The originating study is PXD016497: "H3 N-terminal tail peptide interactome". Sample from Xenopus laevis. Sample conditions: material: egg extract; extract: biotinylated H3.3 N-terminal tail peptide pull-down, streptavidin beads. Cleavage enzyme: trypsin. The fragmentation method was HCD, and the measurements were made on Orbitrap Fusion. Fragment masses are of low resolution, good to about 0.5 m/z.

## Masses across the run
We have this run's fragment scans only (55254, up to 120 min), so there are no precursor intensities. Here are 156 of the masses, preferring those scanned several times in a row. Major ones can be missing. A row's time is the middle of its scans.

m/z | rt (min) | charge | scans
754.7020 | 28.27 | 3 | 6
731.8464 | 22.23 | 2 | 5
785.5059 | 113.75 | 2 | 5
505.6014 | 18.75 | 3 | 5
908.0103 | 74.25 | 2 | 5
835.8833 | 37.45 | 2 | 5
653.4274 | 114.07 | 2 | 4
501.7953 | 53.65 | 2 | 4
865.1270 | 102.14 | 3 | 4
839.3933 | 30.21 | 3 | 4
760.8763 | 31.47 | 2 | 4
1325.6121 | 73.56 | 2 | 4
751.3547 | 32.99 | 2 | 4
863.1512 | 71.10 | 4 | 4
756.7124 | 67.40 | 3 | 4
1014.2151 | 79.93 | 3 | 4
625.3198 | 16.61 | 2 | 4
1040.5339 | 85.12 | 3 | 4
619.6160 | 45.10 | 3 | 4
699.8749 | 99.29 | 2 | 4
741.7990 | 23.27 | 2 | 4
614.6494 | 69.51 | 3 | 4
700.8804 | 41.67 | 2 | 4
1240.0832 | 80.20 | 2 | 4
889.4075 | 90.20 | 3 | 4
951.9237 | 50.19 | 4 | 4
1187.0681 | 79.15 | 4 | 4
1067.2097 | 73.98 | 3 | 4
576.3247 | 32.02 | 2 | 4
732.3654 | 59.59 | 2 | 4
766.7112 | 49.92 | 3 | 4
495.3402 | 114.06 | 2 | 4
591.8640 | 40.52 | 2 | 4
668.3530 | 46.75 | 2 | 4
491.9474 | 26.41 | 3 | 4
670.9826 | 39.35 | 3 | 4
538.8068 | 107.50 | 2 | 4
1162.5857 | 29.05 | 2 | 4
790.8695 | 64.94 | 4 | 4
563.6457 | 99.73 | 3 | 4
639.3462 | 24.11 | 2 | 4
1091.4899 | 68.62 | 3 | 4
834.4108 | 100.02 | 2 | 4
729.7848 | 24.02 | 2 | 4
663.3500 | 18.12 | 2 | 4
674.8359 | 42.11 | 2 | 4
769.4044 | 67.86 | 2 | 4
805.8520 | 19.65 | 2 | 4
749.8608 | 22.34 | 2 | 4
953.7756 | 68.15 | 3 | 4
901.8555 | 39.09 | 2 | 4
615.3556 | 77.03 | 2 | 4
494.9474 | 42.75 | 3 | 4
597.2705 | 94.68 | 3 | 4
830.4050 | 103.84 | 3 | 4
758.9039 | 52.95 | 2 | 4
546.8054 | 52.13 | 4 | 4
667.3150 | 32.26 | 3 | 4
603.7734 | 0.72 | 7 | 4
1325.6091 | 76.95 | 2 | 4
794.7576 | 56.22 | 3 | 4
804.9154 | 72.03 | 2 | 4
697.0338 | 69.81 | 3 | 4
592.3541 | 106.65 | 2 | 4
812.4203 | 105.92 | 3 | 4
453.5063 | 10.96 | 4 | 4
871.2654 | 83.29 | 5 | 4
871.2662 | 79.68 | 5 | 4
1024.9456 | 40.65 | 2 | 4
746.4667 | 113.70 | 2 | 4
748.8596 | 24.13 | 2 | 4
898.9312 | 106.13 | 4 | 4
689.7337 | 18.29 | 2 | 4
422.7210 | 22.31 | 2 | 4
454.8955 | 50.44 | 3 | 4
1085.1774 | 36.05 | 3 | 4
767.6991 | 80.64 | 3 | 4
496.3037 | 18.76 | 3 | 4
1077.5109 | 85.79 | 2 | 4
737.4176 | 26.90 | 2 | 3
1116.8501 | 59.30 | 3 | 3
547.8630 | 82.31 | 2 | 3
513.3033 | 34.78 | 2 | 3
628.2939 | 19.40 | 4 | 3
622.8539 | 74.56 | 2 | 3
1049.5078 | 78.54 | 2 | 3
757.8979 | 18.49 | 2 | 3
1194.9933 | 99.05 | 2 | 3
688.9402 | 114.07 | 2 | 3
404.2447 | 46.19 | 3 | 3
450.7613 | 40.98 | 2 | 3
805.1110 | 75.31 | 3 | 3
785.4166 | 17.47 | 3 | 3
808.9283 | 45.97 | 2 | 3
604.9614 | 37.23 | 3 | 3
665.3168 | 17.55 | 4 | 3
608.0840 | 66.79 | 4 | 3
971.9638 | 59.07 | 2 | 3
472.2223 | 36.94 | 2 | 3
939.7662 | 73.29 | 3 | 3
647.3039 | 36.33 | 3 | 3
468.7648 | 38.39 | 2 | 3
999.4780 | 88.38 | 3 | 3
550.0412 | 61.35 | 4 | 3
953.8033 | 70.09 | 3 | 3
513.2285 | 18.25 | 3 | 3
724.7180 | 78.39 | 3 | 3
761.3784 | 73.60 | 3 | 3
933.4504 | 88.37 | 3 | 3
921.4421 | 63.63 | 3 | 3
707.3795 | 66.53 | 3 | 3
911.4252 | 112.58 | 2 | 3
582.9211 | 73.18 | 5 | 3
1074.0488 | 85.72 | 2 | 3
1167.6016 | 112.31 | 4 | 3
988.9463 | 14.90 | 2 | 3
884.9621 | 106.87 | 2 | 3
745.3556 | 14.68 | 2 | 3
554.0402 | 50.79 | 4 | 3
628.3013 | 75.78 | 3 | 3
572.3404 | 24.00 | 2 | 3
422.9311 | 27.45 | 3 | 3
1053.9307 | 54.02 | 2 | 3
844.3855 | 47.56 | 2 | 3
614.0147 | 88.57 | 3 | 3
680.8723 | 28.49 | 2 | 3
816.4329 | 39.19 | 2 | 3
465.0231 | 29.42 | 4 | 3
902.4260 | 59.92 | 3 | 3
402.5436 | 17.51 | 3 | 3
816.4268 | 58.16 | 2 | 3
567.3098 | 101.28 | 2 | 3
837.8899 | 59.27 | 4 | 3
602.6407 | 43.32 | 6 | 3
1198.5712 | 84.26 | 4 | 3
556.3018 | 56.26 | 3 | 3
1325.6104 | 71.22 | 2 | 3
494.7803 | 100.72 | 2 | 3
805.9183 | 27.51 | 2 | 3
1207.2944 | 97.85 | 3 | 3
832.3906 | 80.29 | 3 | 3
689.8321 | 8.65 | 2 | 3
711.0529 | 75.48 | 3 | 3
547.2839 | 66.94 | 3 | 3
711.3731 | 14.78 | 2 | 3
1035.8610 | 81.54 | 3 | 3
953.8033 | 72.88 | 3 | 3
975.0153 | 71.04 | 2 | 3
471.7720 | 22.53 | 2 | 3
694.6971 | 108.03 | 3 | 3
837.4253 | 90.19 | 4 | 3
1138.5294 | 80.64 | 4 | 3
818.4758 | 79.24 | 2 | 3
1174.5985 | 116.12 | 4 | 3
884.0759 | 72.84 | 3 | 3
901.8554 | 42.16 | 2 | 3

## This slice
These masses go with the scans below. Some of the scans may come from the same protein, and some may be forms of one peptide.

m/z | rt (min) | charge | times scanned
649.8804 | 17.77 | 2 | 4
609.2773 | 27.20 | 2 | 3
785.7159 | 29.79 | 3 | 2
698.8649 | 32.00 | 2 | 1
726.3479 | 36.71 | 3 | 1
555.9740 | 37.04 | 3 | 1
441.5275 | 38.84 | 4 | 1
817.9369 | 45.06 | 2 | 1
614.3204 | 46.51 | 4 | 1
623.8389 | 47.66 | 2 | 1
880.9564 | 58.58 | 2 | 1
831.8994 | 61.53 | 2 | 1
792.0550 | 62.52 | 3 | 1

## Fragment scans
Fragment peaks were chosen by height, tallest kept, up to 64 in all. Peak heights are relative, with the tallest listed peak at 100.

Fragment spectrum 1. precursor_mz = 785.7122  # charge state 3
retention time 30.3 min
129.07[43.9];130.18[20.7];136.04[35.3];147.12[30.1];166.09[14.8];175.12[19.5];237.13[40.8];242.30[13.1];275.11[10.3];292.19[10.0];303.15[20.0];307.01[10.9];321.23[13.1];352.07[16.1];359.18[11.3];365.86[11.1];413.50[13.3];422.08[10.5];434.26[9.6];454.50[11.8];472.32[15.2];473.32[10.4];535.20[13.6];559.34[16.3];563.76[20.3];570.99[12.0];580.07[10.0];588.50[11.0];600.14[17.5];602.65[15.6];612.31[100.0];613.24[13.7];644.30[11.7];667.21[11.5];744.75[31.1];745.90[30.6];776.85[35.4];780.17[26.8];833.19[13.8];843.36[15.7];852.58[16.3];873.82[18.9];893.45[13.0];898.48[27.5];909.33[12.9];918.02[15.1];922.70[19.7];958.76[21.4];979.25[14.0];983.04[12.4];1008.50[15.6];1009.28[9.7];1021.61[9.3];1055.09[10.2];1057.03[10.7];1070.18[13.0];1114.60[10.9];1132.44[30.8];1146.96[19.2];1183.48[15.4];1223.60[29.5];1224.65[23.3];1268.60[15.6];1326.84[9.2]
Fragment annotation: 359.18: y3 +PSR; 472.32: y4 +L; 237.13: y4^2; 600.14: y5 +K; 843.36: y7 +QD; 563.76: y10^2 +PAD; 1223.60: y11 +P; 612.31: y11^2; 1132.44: b10; 535.20: b5-H2O; 147.12: a2; 175.12: y1 or b2; 136.04: Imm-Y; 1224.65: y11 isotope
Best candidate: SSYQSIDHVDPPADQDKLPSR
Chance of being right: 99%
From: Angiotensin 2 receptor associated protein L homeolog (agtrap.L, Q4V7T6)

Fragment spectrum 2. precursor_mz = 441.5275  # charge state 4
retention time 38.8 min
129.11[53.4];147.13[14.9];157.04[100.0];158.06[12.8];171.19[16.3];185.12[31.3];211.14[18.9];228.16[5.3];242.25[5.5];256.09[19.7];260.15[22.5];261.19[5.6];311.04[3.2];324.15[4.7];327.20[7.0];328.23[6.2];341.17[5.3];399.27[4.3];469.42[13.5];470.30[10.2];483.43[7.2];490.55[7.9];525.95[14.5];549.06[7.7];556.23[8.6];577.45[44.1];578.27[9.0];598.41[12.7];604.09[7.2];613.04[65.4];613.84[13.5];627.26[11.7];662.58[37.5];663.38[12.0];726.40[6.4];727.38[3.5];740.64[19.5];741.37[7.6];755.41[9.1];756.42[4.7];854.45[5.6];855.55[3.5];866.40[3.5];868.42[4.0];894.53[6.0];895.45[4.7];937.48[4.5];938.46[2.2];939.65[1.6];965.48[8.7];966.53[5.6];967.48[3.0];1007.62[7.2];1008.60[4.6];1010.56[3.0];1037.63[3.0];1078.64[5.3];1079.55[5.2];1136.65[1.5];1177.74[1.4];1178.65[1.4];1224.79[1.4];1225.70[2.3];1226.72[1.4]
Fragment annotation: 147.13: y1 +K; 260.15: y2 +L; 470.30: y4 +PI; 598.41: y5 +K; 549.06: y10^2; 577.45: y11^2 +G; 1224.79: y12 +A; 613.04: y12^2; 662.58: y13^2 +V; 740.64: y15^2 +GV; 185.12: b2 +AI; 341.17: b4 +VG; 171.19: b4^2; 937.48: b11; 469.42: b11^2; 525.95: b12^2 +I; 129.11: y1-H2O; 242.25: y2-H2O; 1078.64: y10-H2O; 157.04: a2; 256.09: a3; 938.46: b11 isotope
Best candidate: AIVGVVAGGGRIDKPILK
Chance of being right: 99%
From: Large ribosomal subunit protein uL2 (rpl8, P41116)

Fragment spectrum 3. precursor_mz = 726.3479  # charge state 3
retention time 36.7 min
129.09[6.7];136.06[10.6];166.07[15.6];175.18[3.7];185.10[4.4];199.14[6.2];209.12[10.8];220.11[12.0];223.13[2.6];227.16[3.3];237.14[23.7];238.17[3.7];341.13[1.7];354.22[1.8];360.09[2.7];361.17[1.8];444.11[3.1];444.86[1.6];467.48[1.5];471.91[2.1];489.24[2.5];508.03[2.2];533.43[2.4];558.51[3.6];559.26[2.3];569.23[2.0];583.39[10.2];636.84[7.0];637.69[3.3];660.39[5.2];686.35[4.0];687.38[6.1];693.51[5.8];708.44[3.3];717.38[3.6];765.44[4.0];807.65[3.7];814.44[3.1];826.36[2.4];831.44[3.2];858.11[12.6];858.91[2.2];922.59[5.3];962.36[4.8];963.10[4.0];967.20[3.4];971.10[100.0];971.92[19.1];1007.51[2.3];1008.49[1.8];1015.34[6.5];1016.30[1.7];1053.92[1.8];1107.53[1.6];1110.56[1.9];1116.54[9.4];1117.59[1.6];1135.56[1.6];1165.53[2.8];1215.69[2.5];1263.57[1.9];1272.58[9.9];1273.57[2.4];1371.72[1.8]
Fragment annotation: 175.18: y1 +R; 360.09: y3 +NA; 489.24: y4 +E; 1165.53: y9; 583.39: y9^2; 807.65: y13^2; 858.11: y14^2 +T; 922.59: y15^2 +E; 971.10: y16^2 +P; 693.51: y17^3 +H; 237.14: b2 +VH; 220.11: b2-NH3; 1272.58: b11-H2O; 636.84: b11-H2O^2; 209.12: a2; 136.06: Imm-Y; 1273.57: b11-H2O isotope
Best candidate: VHPETGYIDYDRLEENAR
Chance of being right: 99%
From: Serine hydroxymethyltransferase (shmt1.L, Q8AVC0)

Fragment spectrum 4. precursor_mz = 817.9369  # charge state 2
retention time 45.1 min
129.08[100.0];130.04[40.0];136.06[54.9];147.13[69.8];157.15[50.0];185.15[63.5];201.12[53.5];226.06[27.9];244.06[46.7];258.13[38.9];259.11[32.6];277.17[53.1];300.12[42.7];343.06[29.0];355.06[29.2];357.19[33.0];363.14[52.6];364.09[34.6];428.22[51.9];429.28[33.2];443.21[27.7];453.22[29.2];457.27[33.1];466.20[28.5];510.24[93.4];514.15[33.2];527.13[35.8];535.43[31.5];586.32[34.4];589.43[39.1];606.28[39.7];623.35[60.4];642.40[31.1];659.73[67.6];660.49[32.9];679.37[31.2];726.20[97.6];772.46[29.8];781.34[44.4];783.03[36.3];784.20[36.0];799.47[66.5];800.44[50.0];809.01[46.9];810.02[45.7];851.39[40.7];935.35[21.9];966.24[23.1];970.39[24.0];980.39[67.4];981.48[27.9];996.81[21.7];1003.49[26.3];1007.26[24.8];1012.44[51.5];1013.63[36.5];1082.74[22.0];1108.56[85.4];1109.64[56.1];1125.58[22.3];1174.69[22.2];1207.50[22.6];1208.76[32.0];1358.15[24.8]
Fragment annotation: 147.13: y1 +K; 363.14: y3 +SE; 510.24: y4 +F; 623.35: y5 +I; 851.39: y7 +EV; 980.39: y8 +E; 1108.56: y9 +K; 1207.50: y10 +V; 185.15: b2 +AL; 300.12: b3 +D; 428.22: b4 +Q; 527.13: b5 +V; 1012.44: b9; 1125.58: b10 +I; 129.08: y1-H2O; 157.15: a2; 809.01: p-H2O^2; 981.48: y8 isotope; 1013.63: b9 isotope; 1109.64: y9 isotope
Best candidate: ALDQVKEEVIFSEK
Chance of being right: 99%
From: Reticulon (Nogo, Q5JBS0)

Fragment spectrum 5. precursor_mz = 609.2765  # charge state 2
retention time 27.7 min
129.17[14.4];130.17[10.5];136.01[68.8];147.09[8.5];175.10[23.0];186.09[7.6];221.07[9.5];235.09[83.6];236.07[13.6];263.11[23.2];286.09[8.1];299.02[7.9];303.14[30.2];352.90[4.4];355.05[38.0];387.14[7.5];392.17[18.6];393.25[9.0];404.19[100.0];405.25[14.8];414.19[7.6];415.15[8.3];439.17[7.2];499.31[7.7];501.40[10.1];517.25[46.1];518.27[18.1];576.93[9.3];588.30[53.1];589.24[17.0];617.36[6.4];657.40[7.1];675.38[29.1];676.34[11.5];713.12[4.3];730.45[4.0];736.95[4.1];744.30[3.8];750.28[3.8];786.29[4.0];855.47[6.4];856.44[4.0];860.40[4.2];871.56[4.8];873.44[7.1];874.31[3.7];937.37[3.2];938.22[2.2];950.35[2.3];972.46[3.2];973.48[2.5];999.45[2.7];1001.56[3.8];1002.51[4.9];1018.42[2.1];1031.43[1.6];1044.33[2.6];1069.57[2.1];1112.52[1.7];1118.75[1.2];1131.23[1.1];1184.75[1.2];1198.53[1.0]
Fragment annotation: no ion series assigned
Best candidate: unknown

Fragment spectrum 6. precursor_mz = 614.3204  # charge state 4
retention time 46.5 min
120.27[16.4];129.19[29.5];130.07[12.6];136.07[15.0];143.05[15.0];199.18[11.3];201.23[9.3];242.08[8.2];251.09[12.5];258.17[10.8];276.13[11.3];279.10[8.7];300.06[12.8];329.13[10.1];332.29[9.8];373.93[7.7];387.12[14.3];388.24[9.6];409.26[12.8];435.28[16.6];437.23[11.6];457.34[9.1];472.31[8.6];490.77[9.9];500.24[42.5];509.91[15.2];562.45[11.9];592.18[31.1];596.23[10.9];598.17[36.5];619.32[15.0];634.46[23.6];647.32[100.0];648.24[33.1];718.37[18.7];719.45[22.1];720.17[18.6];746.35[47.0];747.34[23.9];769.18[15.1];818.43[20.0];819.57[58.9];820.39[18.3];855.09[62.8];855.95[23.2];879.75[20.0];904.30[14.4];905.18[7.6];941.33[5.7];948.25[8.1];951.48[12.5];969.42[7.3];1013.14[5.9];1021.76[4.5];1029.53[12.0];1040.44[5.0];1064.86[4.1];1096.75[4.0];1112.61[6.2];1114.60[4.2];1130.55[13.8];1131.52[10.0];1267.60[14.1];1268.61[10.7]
Fragment annotation: 332.29: y3 +GKK; 435.28: y4 +C; 598.17: y5 +Y; 1029.53: y9; 1130.55: y10 +T; 1267.60: y11 +H; 634.46: y11^2; 719.45: y13^2 +GI; 819.57: y15^2 +AE; 855.09: y16^2 +A; 904.30: y17^2 +V; 258.17: b2 +RT; 387.12: b3 +E; 500.24: b4 +L; 251.09: b4^2; 647.32: b5 +F; 746.35: b6 +V; 373.93: b6^2; 409.26: b7^2 +A; 879.75: b16^2; 1112.61: y10-H2O; 619.32: a5; 718.37: a6; 136.07: Imm-Y; 648.24: b5 isotope; 747.34: b6 isotope; 1131.52: y10 isotope; 1268.61: y11 isotope
Best candidate: RTELFVAAEGIHTGQFVYCGKK
Chance of being right: 99%
From: Large ribosomal subunit protein uL2 (rpl8, P41116)

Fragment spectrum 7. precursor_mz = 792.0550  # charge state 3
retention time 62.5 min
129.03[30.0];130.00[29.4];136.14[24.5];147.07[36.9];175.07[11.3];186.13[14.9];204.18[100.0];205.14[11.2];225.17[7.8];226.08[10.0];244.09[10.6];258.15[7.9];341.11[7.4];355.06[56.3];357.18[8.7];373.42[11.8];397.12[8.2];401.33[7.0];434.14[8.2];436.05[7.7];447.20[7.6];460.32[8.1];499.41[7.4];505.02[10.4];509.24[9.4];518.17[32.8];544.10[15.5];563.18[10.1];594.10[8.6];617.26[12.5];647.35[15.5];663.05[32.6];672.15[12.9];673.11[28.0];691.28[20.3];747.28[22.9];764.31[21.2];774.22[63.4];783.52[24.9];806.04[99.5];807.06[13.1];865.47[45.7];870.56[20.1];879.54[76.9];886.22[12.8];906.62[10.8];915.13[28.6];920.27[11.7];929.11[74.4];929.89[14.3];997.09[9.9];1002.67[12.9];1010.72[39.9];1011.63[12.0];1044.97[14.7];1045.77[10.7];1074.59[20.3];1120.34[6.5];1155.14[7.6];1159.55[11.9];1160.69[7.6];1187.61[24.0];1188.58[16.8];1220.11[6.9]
Relative to scan 6, the neutral mass is about 80.11 Da lighter. Recurring here: that scan's b2, b5 and b16^2. Shifted by that mass: that scan's y4 to 355.06 (y3 here), y5 to 518.17 (y4 here).
Fragment annotation: 147.07: y1 +K; 204.18: y2 +G; 355.06: y3 +C[+47.9847]; 518.17: y4 +Y; 617.26: y5 +V; 764.31: y6 +F; 258.15: b2 +RT; 647.35: b5 +ELF; 509.24: b9^2; 1074.59: b10 +G; 1187.61: b11 +I; 663.05: b12^2 +H; 806.04: b15^2 +TGQ; 879.54: b16^2 +F; 929.11: b17^2 +V; 1010.72: b18^2 +Y; 186.13: y2-H2O; 747.28: y6-NH3; 129.03: a1 or y1-H2O; 594.10: y10^2 or b11^2; 870.56: b16-H2O^2 or b8-H2O; 136.14: Imm-Y; 1188.58: b11 isotope
Best candidate: RTELFVAAEGIHTGQFVYC[+47.9847]GK
Chance of being right: 85%
From: Large ribosomal subunit protein uL2 (rpl8, P41116)

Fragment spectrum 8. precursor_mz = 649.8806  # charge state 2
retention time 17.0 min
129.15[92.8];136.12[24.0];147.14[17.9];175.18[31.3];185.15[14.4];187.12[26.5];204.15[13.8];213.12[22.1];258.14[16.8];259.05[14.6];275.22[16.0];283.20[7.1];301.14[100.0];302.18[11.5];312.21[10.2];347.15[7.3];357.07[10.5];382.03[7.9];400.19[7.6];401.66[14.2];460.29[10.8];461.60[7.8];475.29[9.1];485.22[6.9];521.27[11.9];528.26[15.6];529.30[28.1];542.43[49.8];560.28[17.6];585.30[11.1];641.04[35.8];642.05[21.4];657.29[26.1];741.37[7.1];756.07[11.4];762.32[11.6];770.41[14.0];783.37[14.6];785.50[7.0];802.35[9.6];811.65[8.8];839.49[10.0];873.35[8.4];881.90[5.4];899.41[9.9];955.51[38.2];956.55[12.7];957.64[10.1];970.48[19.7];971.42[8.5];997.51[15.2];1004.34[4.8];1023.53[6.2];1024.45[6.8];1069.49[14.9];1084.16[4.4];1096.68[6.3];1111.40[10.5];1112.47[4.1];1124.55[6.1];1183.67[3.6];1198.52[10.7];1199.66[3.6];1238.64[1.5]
Fragment annotation: no ion series assigned
Best candidate: unassigned

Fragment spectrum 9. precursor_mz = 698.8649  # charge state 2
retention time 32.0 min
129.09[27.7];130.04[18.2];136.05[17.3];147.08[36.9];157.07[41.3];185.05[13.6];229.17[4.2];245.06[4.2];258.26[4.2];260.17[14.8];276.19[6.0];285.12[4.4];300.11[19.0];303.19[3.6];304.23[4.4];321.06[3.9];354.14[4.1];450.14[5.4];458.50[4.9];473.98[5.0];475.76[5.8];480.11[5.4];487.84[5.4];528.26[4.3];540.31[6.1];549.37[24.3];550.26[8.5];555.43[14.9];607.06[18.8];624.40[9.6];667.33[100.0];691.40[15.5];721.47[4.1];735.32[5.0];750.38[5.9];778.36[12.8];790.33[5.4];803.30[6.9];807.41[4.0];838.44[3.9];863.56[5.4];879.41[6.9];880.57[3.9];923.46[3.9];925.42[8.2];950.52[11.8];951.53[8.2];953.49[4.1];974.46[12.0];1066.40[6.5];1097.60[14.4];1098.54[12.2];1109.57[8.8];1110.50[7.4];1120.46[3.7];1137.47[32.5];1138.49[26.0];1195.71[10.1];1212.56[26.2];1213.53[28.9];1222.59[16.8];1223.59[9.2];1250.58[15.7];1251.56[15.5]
Fragment annotation: 147.08: y1 +K; 260.17: y2 +I; 480.11: y4 +GY; 750.38: y6 +RN; 879.41: y7 +E; 950.52: y8 +A; 475.76: y8^2; 1097.60: y9 +F; 549.37: y9^2; 1212.56: y10 +D; 607.06: y10^2; 185.05: b2 +AI; 300.11: b3 +D; 803.30: b7; 974.46: b9 +NG; 1137.47: b10 +Y; 1250.58: b11 +I; 129.09: y1-H2O; 540.31: y9-H2O^2; 1120.46: b10-NH3; 157.07: a2; 1222.59: a11; 136.05: Imm-Y; 880.57: y7 isotope; 951.53: y8 isotope; 1098.54: y9 isotope; 1138.49: b10 isotope; 1251.56: b11 isotope
Best candidate: AIDFAERNGYIK
Chance of being right: 99%
From: Large ribosomal subunit protein uL2 (rpl8, P41116)

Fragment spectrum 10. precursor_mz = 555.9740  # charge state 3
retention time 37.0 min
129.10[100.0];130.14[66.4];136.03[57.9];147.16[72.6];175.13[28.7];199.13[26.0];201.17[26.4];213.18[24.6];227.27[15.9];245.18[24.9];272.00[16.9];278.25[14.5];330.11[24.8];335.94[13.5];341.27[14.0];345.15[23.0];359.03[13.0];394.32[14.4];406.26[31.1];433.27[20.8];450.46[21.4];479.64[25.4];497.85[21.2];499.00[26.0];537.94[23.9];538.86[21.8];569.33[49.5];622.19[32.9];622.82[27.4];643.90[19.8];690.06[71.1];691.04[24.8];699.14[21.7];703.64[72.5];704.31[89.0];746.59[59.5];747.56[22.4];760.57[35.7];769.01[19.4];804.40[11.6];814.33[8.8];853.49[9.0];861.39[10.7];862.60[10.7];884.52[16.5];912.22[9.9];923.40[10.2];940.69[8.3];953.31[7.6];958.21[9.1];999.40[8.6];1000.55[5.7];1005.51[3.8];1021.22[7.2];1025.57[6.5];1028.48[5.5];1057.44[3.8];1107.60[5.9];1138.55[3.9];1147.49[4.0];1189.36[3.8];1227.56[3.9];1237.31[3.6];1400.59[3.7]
Fragment annotation: 147.16: y1 +K; 699.14: y12^2; 341.27: b3 +LRA; 569.33: b5 +ID; 359.03: b6^2 +F; 394.32: b7^2 +A; 622.19: b11^2; 704.31: b12^2 +Y; 760.57: b13^2 +I; 129.10: y1-H2O; 406.26: y3-NH3; 690.06: y12-H2O^2; 136.03: Imm-Y
Best candidate: LRAIDFAERNGYIK
Chance of being right: 99%
From: Large ribosomal subunit protein uL2 (rpl8, P41116)

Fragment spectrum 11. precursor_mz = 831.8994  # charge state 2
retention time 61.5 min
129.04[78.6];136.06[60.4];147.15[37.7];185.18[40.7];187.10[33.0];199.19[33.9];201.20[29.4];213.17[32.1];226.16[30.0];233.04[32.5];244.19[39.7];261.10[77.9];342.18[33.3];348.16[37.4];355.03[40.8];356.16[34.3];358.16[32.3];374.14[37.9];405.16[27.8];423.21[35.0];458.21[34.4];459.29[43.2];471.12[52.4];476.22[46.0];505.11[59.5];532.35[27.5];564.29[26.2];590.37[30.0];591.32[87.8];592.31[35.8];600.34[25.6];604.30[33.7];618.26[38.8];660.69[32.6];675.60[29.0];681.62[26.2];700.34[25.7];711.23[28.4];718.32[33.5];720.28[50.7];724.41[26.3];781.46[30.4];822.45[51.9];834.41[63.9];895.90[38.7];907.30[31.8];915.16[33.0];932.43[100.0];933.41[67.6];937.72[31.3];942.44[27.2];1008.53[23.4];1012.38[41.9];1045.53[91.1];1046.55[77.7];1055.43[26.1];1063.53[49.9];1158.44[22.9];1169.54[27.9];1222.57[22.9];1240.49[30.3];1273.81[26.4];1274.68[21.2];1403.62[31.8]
Fragment annotation: 147.15: y1 +K; 348.16: y3 +NS; 476.22: y4 +Q; 591.32: y5 +D; 720.28: y6 +E; 932.43: y8 +VL; 1045.53: y9 +L; 1158.44: y10 +I; 1273.81: y11 +D; 261.10: b2 +ME; 505.11: b4 +ED; 618.26: b5 +I; 129.04: y1-H2O; 600.34: b5-H2O; 1055.43: b9-NH3; 1169.54: b10-H2O; 233.04: a2; 592.31: y5 isotope; 933.41: y8 isotope; 1274.68: y11 isotope
Best candidate: MEEDILVLEDQNSK
Chance of being right: 99%
From: Myosin, heavy chain 10, Non-muscle S homeolog isoform X1 (myh10.S, A0A1L8EN71)

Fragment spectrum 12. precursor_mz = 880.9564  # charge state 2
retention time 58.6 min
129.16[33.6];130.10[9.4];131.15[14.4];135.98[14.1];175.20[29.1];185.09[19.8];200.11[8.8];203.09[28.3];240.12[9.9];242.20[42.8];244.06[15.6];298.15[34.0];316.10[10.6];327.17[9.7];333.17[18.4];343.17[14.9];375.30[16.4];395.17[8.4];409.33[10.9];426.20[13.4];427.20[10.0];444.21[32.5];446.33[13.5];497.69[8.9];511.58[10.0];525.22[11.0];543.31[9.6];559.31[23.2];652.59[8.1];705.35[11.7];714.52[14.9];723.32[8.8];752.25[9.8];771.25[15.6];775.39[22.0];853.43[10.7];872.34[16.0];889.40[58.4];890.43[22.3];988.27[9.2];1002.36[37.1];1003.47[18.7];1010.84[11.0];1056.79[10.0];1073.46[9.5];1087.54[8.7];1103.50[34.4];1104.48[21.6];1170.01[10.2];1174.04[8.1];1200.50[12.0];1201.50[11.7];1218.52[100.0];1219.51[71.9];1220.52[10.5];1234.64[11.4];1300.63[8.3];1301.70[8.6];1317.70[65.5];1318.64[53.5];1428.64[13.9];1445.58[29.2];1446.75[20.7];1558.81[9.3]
Fragment annotation: 375.30: y3 +AER; 446.33: y4 +A; 559.31: y5 +L; 775.39: y7 +SE; 889.40: y8 +N; 1002.36: y9 +L; 1103.50: y10 +T; 1218.52: y11 +D; 1317.70: y12 +V; 1445.58: y13 +Q; 723.32: y13^2; 1558.81: y14 +L; 203.09: b2 +TT; 316.10: b3 +L; 444.21: b4 +Q; 543.31: b5 +V; 1073.46: b10; 1300.63: y12-NH3; 1428.64: y13-NH3; 714.52: y13-H2O^2; 185.09: b2-H2O; 298.15: b3-H2O; 426.20: b4-H2O; 525.22: b5-H2O; 175.20: y1 or a2; 890.43: y8 isotope; 1003.47: y9 isotope; 1104.48: y10 isotope; 1219.51: y11 isotope; 1318.64: y12 isotope; 1446.75: y13 isotope
Best candidate: TTLQVDTLNSELAAER
Chance of being right: 99%
From: Myosin, heavy chain 10, Non-muscle S homeolog isoform X1 (myh10.S, A0A1L8EN71)

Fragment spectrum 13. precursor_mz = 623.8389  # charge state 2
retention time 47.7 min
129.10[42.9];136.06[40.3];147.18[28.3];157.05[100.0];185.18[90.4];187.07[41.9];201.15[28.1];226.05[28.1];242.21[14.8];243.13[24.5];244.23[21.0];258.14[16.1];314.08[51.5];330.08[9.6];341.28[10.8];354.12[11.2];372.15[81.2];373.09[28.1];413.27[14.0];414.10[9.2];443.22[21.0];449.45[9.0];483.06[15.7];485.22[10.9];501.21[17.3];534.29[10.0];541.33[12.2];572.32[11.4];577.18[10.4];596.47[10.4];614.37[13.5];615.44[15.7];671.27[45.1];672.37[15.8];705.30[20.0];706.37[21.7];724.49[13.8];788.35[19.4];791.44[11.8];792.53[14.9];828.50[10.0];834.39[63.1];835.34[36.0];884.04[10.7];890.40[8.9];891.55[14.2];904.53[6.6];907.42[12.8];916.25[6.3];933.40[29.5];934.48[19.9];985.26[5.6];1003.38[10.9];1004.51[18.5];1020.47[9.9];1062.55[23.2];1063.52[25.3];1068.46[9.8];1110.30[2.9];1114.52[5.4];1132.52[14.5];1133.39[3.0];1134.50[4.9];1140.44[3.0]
Fragment annotation: 147.18: y1 +K; 372.15: y3 +PQ; 501.21: y4 +E; 614.37: y5 +L; 671.27: y6 +G; 834.39: y7 +Y; 933.40: y8 +V; 1062.55: y9 +E; 185.18: b2 +AL; 314.08: b3 +E; 413.27: b4 +V; 129.10: y1-H2O; 258.14: y2-NH3; 354.12: y3-H2O; 157.05: a2; 136.06: Imm-Y; 373.09: y3 isotope; 672.37: y6 isotope; 835.34: y7 isotope; 934.48: y8 isotope
Best candidate: ALEVYGLEPQK
Chance of being right: 99%
From: Serine hydroxymethyltransferase (shmt1.L, Q8AVC0)

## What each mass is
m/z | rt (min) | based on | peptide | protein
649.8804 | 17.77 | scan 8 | unassigned | -
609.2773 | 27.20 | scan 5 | unassigned | -
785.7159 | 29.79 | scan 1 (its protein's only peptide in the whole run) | SSYQSIDHVDPPADQDKLPSR | agtrap.L (rests on one peptide)
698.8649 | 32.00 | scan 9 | AIDFAERNGYIK | rpl8
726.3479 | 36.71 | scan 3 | VHPETGYIDYDRLEENAR | shmt1.L
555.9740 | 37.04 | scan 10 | LRAIDFAERNGYIK | rpl8
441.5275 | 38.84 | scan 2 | AIVGVVAGGGRIDKPILK | rpl8
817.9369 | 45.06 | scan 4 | ALDQVKEEVIFSEK | Nogo
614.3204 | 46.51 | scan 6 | RTELFVAAEGIHTGQFVYCGKK | rpl8
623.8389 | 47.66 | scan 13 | ALEVYGLEPQK | shmt1.L
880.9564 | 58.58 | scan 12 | TTLQVDTLNSELAAER | myh10.S
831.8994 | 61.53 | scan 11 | MEEDILVLEDQNSK | myh10.S
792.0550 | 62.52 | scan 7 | RTELFVAAEGIHTGQFVYC[+47.9847]GK | rpl8

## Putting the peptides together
- Scans 2, 6, 7, 9 and 10: 5 peptides of Large ribosomal subunit protein uL2 (rpl8, P41116). These scans cover residues 29-42, 72-93 and 164-181 of its 257 residues.
- Scans 3 and 13: 2 peptides of Serine hydroxymethyltransferase (shmt1.L, Q8AVC0). These scans cover residues 101-111 and 175-192 of its 485 residues.
- Scans 11 and 12: 2 peptides of Myosin, heavy chain 10, Non-muscle S homeolog isoform X1 (myh10.S, A0A1L8EN71). These scans cover residues 999-1012 and 1778-1793 of its 1993 residues.